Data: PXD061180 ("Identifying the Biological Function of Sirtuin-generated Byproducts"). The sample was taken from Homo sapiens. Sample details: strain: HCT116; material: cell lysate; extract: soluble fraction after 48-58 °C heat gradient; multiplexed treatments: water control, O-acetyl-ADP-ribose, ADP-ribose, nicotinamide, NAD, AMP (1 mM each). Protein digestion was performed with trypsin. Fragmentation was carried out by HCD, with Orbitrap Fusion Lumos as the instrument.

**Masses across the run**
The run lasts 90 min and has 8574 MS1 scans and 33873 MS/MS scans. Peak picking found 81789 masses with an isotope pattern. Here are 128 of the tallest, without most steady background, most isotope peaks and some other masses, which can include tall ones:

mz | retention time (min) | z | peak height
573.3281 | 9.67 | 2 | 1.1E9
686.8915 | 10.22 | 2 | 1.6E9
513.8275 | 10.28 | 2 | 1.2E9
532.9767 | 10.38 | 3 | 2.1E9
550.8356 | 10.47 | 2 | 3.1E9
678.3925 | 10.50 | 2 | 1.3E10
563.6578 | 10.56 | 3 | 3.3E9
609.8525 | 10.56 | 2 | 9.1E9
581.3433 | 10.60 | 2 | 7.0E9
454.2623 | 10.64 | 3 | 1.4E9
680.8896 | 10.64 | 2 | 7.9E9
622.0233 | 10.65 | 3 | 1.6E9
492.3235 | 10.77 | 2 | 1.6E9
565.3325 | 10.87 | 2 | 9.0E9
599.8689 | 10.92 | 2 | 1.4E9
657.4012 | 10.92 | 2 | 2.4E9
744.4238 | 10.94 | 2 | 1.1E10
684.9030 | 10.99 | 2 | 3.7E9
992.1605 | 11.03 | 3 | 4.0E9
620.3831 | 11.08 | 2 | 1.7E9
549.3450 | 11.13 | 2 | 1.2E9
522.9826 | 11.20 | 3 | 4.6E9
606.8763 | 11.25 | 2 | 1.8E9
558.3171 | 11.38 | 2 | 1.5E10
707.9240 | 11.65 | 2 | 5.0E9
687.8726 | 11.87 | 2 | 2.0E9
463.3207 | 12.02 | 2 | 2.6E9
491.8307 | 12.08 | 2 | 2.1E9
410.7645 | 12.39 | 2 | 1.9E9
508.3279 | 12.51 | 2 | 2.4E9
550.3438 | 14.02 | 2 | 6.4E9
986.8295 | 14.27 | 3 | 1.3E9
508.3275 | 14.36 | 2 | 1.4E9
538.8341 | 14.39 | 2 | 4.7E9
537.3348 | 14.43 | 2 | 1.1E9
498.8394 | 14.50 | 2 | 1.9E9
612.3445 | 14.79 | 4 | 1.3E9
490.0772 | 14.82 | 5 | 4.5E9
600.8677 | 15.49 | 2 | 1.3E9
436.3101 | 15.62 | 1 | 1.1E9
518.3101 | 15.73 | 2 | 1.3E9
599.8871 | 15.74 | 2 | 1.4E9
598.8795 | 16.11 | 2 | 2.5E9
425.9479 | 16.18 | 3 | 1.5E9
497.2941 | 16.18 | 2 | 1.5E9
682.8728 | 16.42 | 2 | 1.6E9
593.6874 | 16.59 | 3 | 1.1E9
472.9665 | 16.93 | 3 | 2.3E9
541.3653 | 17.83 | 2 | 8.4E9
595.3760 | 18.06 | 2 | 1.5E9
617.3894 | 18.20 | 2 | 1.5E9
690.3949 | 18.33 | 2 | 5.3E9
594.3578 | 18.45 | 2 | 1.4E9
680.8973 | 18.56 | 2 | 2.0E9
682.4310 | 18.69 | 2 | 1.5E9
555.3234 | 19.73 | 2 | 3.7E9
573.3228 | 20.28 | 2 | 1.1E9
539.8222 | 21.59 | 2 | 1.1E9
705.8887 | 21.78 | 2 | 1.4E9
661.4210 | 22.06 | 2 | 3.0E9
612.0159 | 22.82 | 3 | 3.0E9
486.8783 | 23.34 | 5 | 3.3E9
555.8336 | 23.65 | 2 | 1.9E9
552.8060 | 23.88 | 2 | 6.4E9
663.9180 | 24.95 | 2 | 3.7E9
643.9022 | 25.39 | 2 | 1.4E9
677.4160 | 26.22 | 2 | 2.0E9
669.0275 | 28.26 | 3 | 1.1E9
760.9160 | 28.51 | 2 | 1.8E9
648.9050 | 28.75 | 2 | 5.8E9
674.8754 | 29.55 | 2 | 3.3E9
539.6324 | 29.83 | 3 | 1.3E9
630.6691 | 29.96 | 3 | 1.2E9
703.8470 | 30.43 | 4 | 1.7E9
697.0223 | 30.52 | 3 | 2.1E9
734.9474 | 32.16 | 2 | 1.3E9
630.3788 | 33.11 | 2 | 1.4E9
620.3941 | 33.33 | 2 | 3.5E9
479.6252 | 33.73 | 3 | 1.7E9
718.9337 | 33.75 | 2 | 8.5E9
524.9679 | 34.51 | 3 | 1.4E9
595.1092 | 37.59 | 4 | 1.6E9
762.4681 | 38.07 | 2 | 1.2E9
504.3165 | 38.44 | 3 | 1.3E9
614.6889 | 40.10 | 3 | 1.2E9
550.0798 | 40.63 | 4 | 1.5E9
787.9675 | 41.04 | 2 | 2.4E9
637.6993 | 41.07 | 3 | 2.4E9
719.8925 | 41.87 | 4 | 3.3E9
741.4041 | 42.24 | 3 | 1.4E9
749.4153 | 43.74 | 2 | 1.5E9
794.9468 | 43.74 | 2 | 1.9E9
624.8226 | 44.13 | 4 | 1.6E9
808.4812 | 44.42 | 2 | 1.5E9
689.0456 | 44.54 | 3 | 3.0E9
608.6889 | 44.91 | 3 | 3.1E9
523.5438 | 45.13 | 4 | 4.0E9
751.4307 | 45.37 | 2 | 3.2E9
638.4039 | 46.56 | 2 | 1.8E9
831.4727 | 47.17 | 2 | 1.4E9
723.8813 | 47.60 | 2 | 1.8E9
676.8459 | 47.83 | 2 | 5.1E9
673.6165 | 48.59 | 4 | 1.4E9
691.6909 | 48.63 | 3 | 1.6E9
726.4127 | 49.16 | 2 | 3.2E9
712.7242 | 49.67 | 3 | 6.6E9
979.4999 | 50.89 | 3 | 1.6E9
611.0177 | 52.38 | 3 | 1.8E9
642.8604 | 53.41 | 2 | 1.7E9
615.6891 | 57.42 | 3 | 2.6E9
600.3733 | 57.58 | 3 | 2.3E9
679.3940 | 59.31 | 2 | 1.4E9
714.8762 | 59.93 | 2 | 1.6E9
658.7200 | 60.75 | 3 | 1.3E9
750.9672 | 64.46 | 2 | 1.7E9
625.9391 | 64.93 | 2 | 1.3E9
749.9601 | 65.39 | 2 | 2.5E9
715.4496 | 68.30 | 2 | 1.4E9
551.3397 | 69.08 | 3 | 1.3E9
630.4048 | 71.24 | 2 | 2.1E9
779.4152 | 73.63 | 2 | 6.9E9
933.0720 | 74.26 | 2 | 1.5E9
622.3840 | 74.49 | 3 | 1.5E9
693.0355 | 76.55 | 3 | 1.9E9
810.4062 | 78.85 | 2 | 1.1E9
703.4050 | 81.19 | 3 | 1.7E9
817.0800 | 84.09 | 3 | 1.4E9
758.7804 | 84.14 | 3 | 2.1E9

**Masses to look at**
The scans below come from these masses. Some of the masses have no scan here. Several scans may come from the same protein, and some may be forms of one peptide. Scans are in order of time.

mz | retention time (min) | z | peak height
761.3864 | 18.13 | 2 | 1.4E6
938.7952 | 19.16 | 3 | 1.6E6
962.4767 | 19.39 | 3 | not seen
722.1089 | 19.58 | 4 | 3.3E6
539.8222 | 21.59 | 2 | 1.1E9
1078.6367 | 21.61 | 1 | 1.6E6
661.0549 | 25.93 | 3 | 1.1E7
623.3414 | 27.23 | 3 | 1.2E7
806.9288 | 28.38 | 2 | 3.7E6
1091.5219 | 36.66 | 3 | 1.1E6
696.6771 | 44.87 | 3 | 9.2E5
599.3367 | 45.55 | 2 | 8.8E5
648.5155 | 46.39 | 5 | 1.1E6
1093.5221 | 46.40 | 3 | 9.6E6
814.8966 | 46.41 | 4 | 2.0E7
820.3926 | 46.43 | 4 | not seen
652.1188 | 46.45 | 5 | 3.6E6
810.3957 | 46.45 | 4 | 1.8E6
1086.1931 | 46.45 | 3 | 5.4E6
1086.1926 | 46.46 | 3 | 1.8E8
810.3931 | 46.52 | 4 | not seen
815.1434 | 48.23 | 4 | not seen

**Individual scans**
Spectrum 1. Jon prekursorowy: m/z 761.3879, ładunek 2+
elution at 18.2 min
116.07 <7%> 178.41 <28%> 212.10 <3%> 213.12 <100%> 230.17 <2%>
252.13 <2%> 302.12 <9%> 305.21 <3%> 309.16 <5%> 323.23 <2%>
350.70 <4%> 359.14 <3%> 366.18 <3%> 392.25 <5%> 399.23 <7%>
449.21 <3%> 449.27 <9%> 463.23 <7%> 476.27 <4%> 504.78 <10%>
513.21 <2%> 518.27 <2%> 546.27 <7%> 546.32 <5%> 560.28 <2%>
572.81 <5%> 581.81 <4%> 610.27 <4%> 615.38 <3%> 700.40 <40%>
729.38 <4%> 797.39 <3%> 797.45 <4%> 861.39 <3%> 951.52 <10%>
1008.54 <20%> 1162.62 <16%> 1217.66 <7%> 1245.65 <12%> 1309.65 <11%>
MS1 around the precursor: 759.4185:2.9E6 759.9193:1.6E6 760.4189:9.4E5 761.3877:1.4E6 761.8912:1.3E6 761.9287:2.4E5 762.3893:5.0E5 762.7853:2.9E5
Marked peaks: 116.07 y1 +P | 213.12 y2 +P | 392.25 b1 +(+304.21)-S | 449.27 b2 +G | 546.32 b3 +P | 700.40 b5 +PG | 797.45 b6 +P | 951.52 b8 +PG | 1008.54 b9 +G | 1162.62 b11 +PG | 1309.65 b12 +M(+15.99) | 1245.65 b12-CH4SO | 729.38 precursor-CH4SO 2+ | 212.10 PGG internal | 252.13 GPP internal | 302.12 PGM(+15.99) internal | 309.16 GPPG internal | 359.14 GPGM(+15.99) internal | 366.18 PGGPG internal | 463.23 PGPPGG internal | 513.21 PGGPGM(+15.99) internal | 305.21 cleaved tag
Putative peptide: (+304.21)-SGPPGPPGGPGM(+15.99)PP
Confidence in the match: 0.99
Source protein: Far upstream element-binding protein 2 (KHSRP, Q92945)

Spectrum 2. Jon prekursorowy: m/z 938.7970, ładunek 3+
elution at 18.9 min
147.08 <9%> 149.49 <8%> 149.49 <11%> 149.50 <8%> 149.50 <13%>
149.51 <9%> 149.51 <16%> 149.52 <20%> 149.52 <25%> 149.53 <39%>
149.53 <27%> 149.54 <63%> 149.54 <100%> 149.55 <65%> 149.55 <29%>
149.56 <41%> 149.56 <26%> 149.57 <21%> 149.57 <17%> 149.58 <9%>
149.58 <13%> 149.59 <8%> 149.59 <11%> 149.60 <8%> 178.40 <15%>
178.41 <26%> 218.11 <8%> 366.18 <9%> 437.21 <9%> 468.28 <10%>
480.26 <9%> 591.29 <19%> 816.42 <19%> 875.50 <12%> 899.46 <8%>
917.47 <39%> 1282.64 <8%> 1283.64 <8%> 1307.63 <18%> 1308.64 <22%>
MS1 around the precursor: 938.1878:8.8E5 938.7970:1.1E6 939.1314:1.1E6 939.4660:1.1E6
Marked peaks: 147.08 y1 +Q | 218.11 y2 +A | 1307.63 y12 | 468.28 b1 +(+304.21)-Y | 816.42 b4 +YGQ | 917.47 b5 +T | 1282.64 b10 | 899.46 b5-H2O | 1283.64 b10 13C | 1308.64 y12 13C
Putative peptide: (+304.21)-YYGQTPGPGGPQPPPTQQGQQQAQ
Confidence in the match: 0.90
Source protein: Far upstream element-binding protein 2 (KHSRP, Q92945)

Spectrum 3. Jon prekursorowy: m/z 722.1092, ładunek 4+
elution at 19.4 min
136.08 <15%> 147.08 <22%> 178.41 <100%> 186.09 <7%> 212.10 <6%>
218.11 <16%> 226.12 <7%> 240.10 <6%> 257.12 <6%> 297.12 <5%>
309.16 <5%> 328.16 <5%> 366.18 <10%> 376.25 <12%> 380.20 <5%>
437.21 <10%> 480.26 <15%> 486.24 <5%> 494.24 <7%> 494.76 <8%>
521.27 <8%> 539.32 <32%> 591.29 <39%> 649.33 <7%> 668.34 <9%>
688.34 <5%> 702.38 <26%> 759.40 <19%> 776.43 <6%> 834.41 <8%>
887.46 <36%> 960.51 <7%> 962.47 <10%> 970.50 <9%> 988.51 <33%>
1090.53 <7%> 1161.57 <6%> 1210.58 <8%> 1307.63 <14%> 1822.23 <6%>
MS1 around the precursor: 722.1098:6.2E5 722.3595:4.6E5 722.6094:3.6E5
Relative to scan 2, the neutral mass is about 71.04 Da heavier. Recurring here: that scan's y1, y2 and y12. Shifted by that mass: that scan's b1 to 539.32 (b2 here), b4 to 887.46 (b5 here), b5 to 988.51 (b6 here).
Marked peaks: 147.08 y1 +Q | 218.11 y2 +A | 1210.58 y11 | 1307.63 y12 +P | 376.25 b1 +(+304.21)-A | 539.32 b2 +Y | 702.38 b3 +Y | 759.40 b4 +G | 887.46 b5 +Q | 988.51 b6 +T | 328.16 y3-H2O | 970.50 b6-H2O | 960.51 a6 | 186.09 GQ internal | 212.10 GPG internal | 226.12 PQ internal | 257.12 QQ internal | 309.16 PGPG internal | 366.18 PGPGG internal | 437.21 PGGPQ internal | 521.27 PPPTQ internal | 649.33 PPPTQQ internal | 136.08 immonium Y
Putative peptide: (+304.21)-AYYGQTPGPGGPQPPPTQQGQQQAQ
Confidence in the match: 0.90
Source protein: Far upstream element-binding protein 2 (KHSRP, Q92945)

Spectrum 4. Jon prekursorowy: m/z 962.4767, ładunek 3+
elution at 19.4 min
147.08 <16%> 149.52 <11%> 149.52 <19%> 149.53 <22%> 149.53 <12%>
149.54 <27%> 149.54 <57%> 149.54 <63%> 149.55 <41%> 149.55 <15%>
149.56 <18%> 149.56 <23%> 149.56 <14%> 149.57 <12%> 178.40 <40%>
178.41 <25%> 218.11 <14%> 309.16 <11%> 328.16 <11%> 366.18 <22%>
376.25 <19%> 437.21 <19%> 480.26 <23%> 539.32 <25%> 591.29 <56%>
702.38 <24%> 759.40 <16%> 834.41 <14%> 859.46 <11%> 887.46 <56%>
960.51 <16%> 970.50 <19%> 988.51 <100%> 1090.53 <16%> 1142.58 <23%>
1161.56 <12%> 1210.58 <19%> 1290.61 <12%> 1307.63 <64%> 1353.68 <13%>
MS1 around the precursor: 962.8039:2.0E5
Same neutral mass as scan 3, at another charge and at about the same time. The peaks in common include scan 3's b3, b4, b5, b6, y1, y2, y11 and y12.
Marked peaks: 147.08 y1 +Q | 218.11 y2 +A | 1210.58 y11 | 1307.63 y12 +P | 376.25 b1 +(+304.21)-A | 539.32 b2 +Y | 702.38 b3 +Y | 759.40 b4 +G | 887.46 b5 +Q | 988.51 b6 +T | 1142.58 b8 +PG | 1353.68 b11 +PGG | 328.16 y3-H2O | 1290.61 y12-NH3 | 970.50 b6-H2O | 859.46 a5 | 960.51 a6 | 309.16 PGPG internal | 366.18 PGPGG internal | 437.21 PGGPQ internal
Putative peptide: (+304.21)-AYYGQTPGPGGPQPPPTQQGQQQAQ
Confidence in the match: 0.99
Source protein: Far upstream element-binding protein 2 (KHSRP, Q92945)

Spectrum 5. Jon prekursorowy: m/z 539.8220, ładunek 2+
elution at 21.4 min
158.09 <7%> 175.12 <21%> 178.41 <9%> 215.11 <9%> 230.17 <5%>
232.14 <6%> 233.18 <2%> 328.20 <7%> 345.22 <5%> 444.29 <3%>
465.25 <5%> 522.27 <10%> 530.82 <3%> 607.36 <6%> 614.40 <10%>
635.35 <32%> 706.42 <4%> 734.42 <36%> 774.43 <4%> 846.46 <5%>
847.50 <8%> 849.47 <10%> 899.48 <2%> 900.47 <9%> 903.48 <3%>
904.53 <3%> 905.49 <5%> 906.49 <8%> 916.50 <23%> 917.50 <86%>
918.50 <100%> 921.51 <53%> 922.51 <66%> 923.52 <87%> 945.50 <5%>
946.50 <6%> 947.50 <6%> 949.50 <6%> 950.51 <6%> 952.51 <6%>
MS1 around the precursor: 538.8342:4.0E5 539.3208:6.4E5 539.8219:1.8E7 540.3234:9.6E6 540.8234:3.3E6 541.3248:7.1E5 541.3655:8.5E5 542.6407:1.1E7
Marked peaks: 175.12 y1 +R | 232.14 y2 +G | 345.22 y3 +I | 444.29 y4 +V | 614.40 y6 +GL | 465.25 b1 +(+304.21)-C(+57.02) | 522.27 b2 +G | 635.35 b3 +L | 734.42 b4 +V | 847.50 b5 +I | 904.53 b6 +G | 158.09 y1-NH3 | 215.11 y2-NH3 | 328.20 y3-NH3 | 607.36 a3 | 706.42 a4 | 530.82 precursor-H2O 2+
Putative peptide: (+304.21)-C(+57.02)GLVIGR
Confidence in the match: 0.99
Source protein: Far upstream element-binding protein 2 (KHSRP, Q92945)

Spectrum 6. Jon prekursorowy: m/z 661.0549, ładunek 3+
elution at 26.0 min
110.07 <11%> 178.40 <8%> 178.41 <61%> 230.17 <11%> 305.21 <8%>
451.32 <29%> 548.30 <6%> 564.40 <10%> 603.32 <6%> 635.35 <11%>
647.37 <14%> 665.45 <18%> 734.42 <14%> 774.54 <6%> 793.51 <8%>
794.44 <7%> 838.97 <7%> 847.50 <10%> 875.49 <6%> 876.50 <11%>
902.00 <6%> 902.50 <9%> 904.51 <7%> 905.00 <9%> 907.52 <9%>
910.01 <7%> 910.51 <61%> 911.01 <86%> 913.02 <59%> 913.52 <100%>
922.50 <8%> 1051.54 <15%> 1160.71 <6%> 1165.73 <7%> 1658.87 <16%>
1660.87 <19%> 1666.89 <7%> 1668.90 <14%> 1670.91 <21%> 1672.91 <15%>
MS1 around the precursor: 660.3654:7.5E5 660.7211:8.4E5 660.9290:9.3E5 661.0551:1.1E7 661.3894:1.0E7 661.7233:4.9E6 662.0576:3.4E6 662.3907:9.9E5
Marked peaks: 451.32 y1 +K(+304.21) | 907.52 y6 | 635.35 b3 +(+304.21)-C(+57.02)GL | 734.42 b4 +V | 847.50 b5 +I | 305.21 cleaved tag
Putative peptide: (+304.21)-C(+57.02)GLVIGR(+14.02)GGENVK(+304.21)
Confidence in the match: 0.35
Source protein: Far upstream element-binding protein 2 (KHSRP, Q92945), if the peptide is right

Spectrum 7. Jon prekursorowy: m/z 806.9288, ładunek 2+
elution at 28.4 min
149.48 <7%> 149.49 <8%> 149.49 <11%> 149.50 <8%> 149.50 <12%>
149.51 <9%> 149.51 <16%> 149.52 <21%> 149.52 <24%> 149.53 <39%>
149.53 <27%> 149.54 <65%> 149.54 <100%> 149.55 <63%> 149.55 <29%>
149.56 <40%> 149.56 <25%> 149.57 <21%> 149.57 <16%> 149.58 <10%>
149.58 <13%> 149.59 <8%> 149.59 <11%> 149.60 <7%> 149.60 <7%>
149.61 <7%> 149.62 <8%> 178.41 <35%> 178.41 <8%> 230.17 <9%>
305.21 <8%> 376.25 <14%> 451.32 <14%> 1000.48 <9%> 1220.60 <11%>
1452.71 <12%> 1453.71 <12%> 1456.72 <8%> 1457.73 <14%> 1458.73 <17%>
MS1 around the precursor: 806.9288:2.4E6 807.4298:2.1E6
Marked peaks: no ion series assigned
Putative peptide: no peptide assigned

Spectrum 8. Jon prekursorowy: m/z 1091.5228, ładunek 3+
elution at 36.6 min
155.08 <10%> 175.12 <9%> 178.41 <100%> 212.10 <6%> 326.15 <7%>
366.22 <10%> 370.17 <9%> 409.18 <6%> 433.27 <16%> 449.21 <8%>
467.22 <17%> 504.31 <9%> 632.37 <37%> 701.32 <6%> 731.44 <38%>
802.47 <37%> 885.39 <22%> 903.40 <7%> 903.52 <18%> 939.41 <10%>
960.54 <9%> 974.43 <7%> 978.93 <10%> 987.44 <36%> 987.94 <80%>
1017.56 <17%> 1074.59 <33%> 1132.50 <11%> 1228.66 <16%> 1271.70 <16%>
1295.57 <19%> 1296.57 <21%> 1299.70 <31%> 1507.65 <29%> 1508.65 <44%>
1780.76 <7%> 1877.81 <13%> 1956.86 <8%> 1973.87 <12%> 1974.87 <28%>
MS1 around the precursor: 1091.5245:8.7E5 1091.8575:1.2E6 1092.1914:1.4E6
Marked peaks: 175.12 y1 +R | 701.32 y5 | 903.40 y6 +W(+15.99) | 974.43 y7 +A | 1132.50 y9 +SA | 1295.57 y10 +Y | 1507.65 y12 +PD | 1973.87 y17 | 987.44 y17 2+ | 433.27 b1 +(+304.21)-Q | 504.31 b2 +A | 632.37 b3 +Q | 731.44 b4 +V | 802.47 b5 +A | 903.52 b6 +T | 960.54 b7 +G | 1017.56 b8 +G | 1074.59 b9 +G | 1228.66 b11 +PG | 1299.70 b12 +A | 885.39 y6-H2O | 1956.86 y17-NH3 | 978.93 y17-NH3 2+ | 1271.70 a12 | 155.08 GP internal | 212.10 GGP internal | 370.17 PGSQ internal | 467.22 PPGSQ internal | 987.94 y17 2+ 13C | 1296.57 y10 13C | 1508.65 y12 13C
Putative peptide: (+304.21)-QAQVATGGGPGAPPGSQPDYSAAW(+15.99)AEYYR
Confidence in the match: 0.85
Source protein: Far upstream element-binding protein 2 (KHSRP, Q92945)

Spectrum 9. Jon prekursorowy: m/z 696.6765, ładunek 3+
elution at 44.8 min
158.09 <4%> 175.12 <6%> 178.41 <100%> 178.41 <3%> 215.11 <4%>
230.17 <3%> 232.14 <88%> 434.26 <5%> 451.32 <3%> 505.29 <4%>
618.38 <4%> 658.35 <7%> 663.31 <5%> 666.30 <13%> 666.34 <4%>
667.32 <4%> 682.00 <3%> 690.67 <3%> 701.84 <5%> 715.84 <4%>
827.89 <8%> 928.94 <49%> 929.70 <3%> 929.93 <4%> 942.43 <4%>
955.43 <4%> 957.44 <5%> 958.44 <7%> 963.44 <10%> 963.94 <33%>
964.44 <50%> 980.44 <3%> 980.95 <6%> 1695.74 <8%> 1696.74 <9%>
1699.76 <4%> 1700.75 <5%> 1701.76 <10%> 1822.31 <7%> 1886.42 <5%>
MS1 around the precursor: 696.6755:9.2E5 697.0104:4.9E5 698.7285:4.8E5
Marked peaks: no ion series assigned
Putative peptide: no confident match

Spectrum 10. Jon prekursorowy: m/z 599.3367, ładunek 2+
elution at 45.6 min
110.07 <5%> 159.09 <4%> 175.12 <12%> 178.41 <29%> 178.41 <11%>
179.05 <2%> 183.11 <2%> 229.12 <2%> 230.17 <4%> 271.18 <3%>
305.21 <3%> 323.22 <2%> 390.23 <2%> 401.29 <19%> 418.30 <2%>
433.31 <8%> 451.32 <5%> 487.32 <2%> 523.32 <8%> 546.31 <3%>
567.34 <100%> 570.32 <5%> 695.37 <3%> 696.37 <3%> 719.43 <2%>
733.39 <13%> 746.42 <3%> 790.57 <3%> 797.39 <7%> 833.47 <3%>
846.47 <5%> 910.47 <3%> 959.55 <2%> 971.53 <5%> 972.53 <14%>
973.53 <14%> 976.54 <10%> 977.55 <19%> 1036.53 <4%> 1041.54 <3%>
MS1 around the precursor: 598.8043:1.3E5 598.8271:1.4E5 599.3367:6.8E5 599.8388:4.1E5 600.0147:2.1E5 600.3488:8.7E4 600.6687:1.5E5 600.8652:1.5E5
Marked peaks: 175.12 y1 +R | 401.29 y3 +IL | 746.42 y6 +VMD | 797.39 b4 | 910.47 b5 +I | 271.18 y2-NH3 | 487.32 b2-CH4SO | 733.39 b4-CH4SO | 846.47 b5-CH4SO | 959.55 b6-CH4SO | 523.32 a2 | 567.34 precursor-CH4SO 2+ | 305.21 cleaved tag
Putative peptide: (+304.21)-M(+15.99)VMDILR
Confidence in the match: 0.95
Source protein: Far upstream element-binding protein 2 (KHSRP, Q92945)

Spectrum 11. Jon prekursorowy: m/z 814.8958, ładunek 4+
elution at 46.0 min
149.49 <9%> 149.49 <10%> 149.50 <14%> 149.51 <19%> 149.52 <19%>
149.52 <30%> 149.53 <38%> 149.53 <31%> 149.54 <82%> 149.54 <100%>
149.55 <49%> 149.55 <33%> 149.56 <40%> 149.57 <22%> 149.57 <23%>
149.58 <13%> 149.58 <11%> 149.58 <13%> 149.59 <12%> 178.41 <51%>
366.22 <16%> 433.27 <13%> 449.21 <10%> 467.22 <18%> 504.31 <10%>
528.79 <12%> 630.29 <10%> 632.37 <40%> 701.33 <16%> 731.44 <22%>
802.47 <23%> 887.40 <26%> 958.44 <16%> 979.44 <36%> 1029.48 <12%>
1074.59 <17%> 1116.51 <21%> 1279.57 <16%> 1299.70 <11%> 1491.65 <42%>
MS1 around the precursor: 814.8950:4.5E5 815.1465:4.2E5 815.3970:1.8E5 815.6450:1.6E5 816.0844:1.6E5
Compared with scan 8, the neutral mass is about 15.99 Da lighter. Recurring here: scan 8's b1, b2, b3, b4, b5, b9, b12 and y5. Shifted by that mass: scan 8's y6 to 887.40, y7 to 958.44, y9 to 1116.51, y10 to 1279.57, y12 to 1491.65.
Marked peaks: 630.29 y4 | 701.33 y5 +A | 887.40 y6 +W | 958.44 y7 +A | 1029.48 y8 +A | 1116.51 y9 +S | 1279.57 y10 +Y | 1491.65 y12 +PD | 979.44 y17 2+ | 433.27 b1 +(+304.21)-Q | 504.31 b2 +A | 632.37 b3 +Q | 731.44 b4 +V | 802.47 b5 +A | 1074.59 b9 | 1299.70 b12 +PGA | 467.22 PPGSQ internal
Putative peptide: (+304.21)-QAQVATGGGPGAPPGSQPDYSAAWAEYYR
Confidence in the match: 0.95
Source protein: Far upstream element-binding protein 2 (KHSRP, Q92945)

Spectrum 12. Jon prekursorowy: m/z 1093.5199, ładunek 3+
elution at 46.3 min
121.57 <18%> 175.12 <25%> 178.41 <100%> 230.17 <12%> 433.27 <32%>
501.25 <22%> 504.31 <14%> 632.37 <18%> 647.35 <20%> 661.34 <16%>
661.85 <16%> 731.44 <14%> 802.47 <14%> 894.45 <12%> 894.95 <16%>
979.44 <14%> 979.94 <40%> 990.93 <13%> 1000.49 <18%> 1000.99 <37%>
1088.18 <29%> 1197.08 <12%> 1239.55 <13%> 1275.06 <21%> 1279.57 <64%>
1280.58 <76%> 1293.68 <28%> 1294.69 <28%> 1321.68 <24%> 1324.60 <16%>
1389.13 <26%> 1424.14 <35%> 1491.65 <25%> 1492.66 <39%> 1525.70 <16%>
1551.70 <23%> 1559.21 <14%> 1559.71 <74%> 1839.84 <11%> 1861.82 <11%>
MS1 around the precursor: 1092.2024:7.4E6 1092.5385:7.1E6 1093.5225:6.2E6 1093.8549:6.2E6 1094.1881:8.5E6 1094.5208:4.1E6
Marked peaks: no ion series assigned
Putative peptide: unassigned

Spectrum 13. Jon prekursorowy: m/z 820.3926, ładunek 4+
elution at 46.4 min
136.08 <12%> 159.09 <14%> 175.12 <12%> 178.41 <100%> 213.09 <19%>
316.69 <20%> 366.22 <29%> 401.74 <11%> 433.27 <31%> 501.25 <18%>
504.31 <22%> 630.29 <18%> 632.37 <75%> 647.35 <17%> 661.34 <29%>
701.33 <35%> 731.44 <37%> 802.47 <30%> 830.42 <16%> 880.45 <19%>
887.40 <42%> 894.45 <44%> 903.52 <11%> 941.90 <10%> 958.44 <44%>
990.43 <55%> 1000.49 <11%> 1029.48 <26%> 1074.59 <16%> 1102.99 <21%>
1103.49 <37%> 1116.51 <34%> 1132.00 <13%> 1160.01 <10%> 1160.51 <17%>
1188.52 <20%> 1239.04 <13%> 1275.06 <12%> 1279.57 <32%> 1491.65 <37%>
Compared with scan 11, this peptide measures about 21.99 Da heavier. The peaks in common include that scan's b9, y4, y5, y6, y7, y8, y9 and y10. Shifted by that mass, divided by the ion's charge: that scan's y17 2+ to 990.43.
Marked peaks: 175.12 y1 +R | 501.25 y3 +YY | 630.29 y4 +E | 701.33 y5 +A | 887.40 y6 +W | 958.44 y7 +A | 1029.48 y8 +A | 1116.51 y9 +S | 1279.57 y10 +Y | 941.90 y16 2+ | 990.43 y17 2+ +P | 1102.99 y20 2+ +PGA | 1160.01 y22 2+ +GG | 1188.52 y23 2+ +G | 1239.04 y24 2+ +T | 433.27 b1 +(+304.21)-Q | 504.31 b2 +A | 632.37 b3 +Q | 731.44 b4 +V | 802.47 b5 +A | 903.52 b6 +T | 1074.59 b9 +GGG | 136.08 immonium Y | 159.09 immonium W | 1103.49 y20 2+ 13C | 1160.51 y22 2+ 13C
Putative peptide: (+304.21)-QAQVATGGGPGAPPGSQPDYSAAWAEYYR with a sodium ion in place of a proton (+21.982 Da); the site is not settled
Confidence in the match: 0.90
Source protein: Far upstream element-binding protein 2 (KHSRP, Q92945)

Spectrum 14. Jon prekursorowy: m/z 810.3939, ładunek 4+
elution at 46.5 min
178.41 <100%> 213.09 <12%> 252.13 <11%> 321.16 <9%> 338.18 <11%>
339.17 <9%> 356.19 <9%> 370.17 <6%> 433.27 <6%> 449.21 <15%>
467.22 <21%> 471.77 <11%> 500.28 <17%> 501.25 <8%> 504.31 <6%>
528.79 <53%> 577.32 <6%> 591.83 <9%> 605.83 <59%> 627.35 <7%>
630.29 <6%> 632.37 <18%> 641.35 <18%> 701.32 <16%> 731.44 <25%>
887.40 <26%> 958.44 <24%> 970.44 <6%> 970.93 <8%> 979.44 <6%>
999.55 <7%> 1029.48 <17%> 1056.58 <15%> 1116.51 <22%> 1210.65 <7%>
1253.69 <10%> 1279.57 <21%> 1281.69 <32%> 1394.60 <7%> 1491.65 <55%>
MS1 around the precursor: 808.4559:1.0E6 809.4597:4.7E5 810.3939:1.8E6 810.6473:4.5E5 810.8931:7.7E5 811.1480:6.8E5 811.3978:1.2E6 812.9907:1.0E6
Compared with scan 11, this peptide measures about 18.01 Da lighter. The peaks in common include scan 11's y5, y6, y7, y8, y9, y10, y12 and y17 2+. Shifted by that mass: scan 11's b9 to 1056.58, b12 to 1281.69.
Marked peaks: 338.18 y2 +YR | 501.25 y3 +Y | 630.29 y4 +E | 701.32 y5 +A | 887.40 y6 +W | 958.44 y7 +A | 1029.48 y8 +A | 1116.51 y9 +S | 1279.57 y10 +Y | 1394.60 y11 +D | 1491.65 y12 +P | 979.44 y17 2+ | 433.27 b1 +(+304.21)-Q | 504.31 b2 +A | 632.37 b3 +Q | 731.44 b4 +V | 999.55 b8 | 1056.58 b9 +G | 1210.65 b11 +PG | 1281.69 b12 +A | 321.16 y2-NH3 | 970.44 y17-H2O 2+ | 970.93 y17-NH3 2+ | 1253.69 a12 | 213.09 PD internal | 252.13 PPG internal | 339.17 PPGS internal | 370.17 PGSQ internal | 467.22 PPGSQ internal
Putative peptide: (+304.21)-QAQVAT(-18.01)GGGPGAPPGSQPDYSAAWAEYYR
Confidence in the match: 0.85
Source protein: Far upstream element-binding protein 2 (KHSRP, Q92945)

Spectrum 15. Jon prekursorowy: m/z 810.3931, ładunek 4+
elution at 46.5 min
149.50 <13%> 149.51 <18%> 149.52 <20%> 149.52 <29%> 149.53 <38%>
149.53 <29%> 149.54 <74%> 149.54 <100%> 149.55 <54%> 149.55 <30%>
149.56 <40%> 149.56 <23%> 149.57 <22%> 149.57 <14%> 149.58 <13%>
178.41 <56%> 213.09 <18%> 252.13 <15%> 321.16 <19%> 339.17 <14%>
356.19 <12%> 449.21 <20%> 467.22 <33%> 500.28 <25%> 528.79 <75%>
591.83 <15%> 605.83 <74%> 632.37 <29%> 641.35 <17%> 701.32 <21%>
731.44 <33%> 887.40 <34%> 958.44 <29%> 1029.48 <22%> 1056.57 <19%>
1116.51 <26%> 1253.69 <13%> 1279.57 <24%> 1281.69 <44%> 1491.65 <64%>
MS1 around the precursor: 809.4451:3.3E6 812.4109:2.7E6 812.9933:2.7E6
Marked peaks: 701.32 y5 | 887.40 y6 +W | 958.44 y7 +A | 1029.48 y8 +A | 1116.51 y9 +S | 1279.57 y10 +Y | 1491.65 y12 +PD | 632.37 b3 +(+304.21)-QAQ | 731.44 b4 +V | 1056.57 b9 | 1281.69 b12 +PGA | 321.16 y2-NH3 | 1253.69 a12 | 252.13 PPG internal | 339.17 PPGS internal | 467.22 PPGSQ internal
Putative peptide: (+304.21)-QAQVAT(-18.01)GGGPGAPPGSQPDYSAAWAEYYR
Confidence in the match: 0.35
Source protein: Far upstream element-binding protein 2 (KHSRP, Q92945), if the peptide is right

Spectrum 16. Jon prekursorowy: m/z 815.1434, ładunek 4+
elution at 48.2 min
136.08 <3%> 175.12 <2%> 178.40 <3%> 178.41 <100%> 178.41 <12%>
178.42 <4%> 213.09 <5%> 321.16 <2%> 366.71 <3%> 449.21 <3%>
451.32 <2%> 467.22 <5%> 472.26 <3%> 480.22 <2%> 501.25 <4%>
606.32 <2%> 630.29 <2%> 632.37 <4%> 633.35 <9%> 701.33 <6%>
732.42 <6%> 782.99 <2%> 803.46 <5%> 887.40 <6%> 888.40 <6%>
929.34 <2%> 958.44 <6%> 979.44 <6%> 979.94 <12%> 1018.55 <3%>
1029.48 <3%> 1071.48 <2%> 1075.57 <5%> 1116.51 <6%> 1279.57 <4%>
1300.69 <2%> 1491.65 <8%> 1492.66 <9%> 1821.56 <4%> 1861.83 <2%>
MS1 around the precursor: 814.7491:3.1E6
Relative to scan 11, this peptide measures about 0.99 Da heavier. The peaks in common include scan 11's y5, y6, y7, y8, y9, y10, y12 and y17 2+. Shifted by that mass: that scan's b3 to 633.35, b4 to 732.42, b5 to 803.46, b9 to 1075.57, b12 to 1300.69.
Marked peaks: 175.12 y1 +R | 501.25 y3 +YY | 630.29 y4 +E | 701.33 y5 +A | 887.40 y6 +W | 958.44 y7 +A | 1029.48 y8 +A | 1116.51 y9 +S | 1279.57 y10 +Y | 1491.65 y12 +PD | 979.44 y17 2+ | 633.35 b3 +(+304.21)-Q(+0.98)AQ | 732.42 b4 +V | 803.46 b5 +A | 1018.55 b8 +TGG | 1075.57 b9 +G | 1300.69 b12 +PGA | 321.16 y2-NH3 | 467.22 PPGSQ internal | 136.08 immonium Y | 888.40 y6 13C | 979.94 y17 2+ 13C | 1492.66 y12 13C
Putative peptide: (+304.21)-Q(+0.98)AQVATGGGPGAPPGSQPDYSAAWAEYYR
Confidence in the match: 0.70
Other candidates: (+304.21)-QAQ(+0.98)VATGGGPGAPPGSQPDYSAAWAEYYR, 0.25
Localization is not certain.
Source protein: Far upstream element-binding protein 2 (KHSRP, Q92945)

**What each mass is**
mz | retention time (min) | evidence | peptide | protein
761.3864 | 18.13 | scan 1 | (+304.21)-SGPPGPPGGPGM(+15.99)PP | KHSRP
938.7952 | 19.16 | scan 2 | (+304.21)-YYGQTPGPGGPQPPPTQQGQQQAQ | KHSRP
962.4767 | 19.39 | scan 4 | (+304.21)-AYYGQTPGPGGPQPPPTQQGQQQAQ | KHSRP
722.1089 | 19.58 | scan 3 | (+304.21)-AYYGQTPGPGGPQPPPTQQGQQQAQ | KHSRP
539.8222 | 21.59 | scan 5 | (+304.21)-C(+57.02)GLVIGR | KHSRP
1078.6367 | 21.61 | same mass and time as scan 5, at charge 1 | (+304.21)-C(+57.02)GLVIGR | KHSRP
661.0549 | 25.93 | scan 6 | (+304.21)-C(+57.02)GLVIGR(+14.02)GGENVK(+304.21) (only a guess) | KHSRP, if the peptide is right
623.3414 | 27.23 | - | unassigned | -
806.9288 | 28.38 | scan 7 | unassigned | -
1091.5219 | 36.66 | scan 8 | (+304.21)-QAQVATGGGPGAPPGSQPDYSAAW(+15.99)AEYYR | KHSRP
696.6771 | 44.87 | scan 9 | unassigned | -
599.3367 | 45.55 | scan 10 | (+304.21)-M(+15.99)VMDILR | KHSRP
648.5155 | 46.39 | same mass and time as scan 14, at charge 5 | (+304.21)-QAQVAT(-18.01)GGGPGAPPGSQPDYSAAWAEYYR | KHSRP
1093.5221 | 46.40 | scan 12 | unassigned | -
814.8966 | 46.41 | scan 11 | (+304.21)-QAQVATGGGPGAPPGSQPDYSAAWAEYYR | KHSRP
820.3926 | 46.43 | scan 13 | (+304.21)-QAQVATGGGPGAPPGSQPDYSAAWAEYYR, carrying a sodium ion in place of a proton (+21.982 Da) at an undetermined site | KHSRP
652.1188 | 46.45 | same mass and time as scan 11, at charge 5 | (+304.21)-QAQVATGGGPGAPPGSQPDYSAAWAEYYR | KHSRP
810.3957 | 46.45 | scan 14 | (+304.21)-QAQVAT(-18.01)GGGPGAPPGSQPDYSAAWAEYYR | KHSRP
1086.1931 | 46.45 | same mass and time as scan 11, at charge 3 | (+304.21)-QAQVATGGGPGAPPGSQPDYSAAWAEYYR | KHSRP
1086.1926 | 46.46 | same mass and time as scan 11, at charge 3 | (+304.21)-QAQVATGGGPGAPPGSQPDYSAAWAEYYR | KHSRP
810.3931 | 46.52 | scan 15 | (+304.21)-QAQVAT(-18.01)GGGPGAPPGSQPDYSAAWAEYYR (only a guess) | KHSRP, if the peptide is right
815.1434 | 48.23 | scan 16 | (+304.21)-Q(+0.98)AQVATGGGPGAPPGSQPDYSAAWAEYYR (site uncertain) | KHSRP

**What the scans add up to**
- Scans 1, 2, 3, 4, 5, 8, 10, 11, 13, 14 and 16: 6 peptides of Far upstream element-binding protein 2 (KHSRP, Q92945). These scans cover residues 298-304, 395-408, 436-442, 655-683 and 687-711 of its 711 residues. Scans 6 and 15 may belong here too.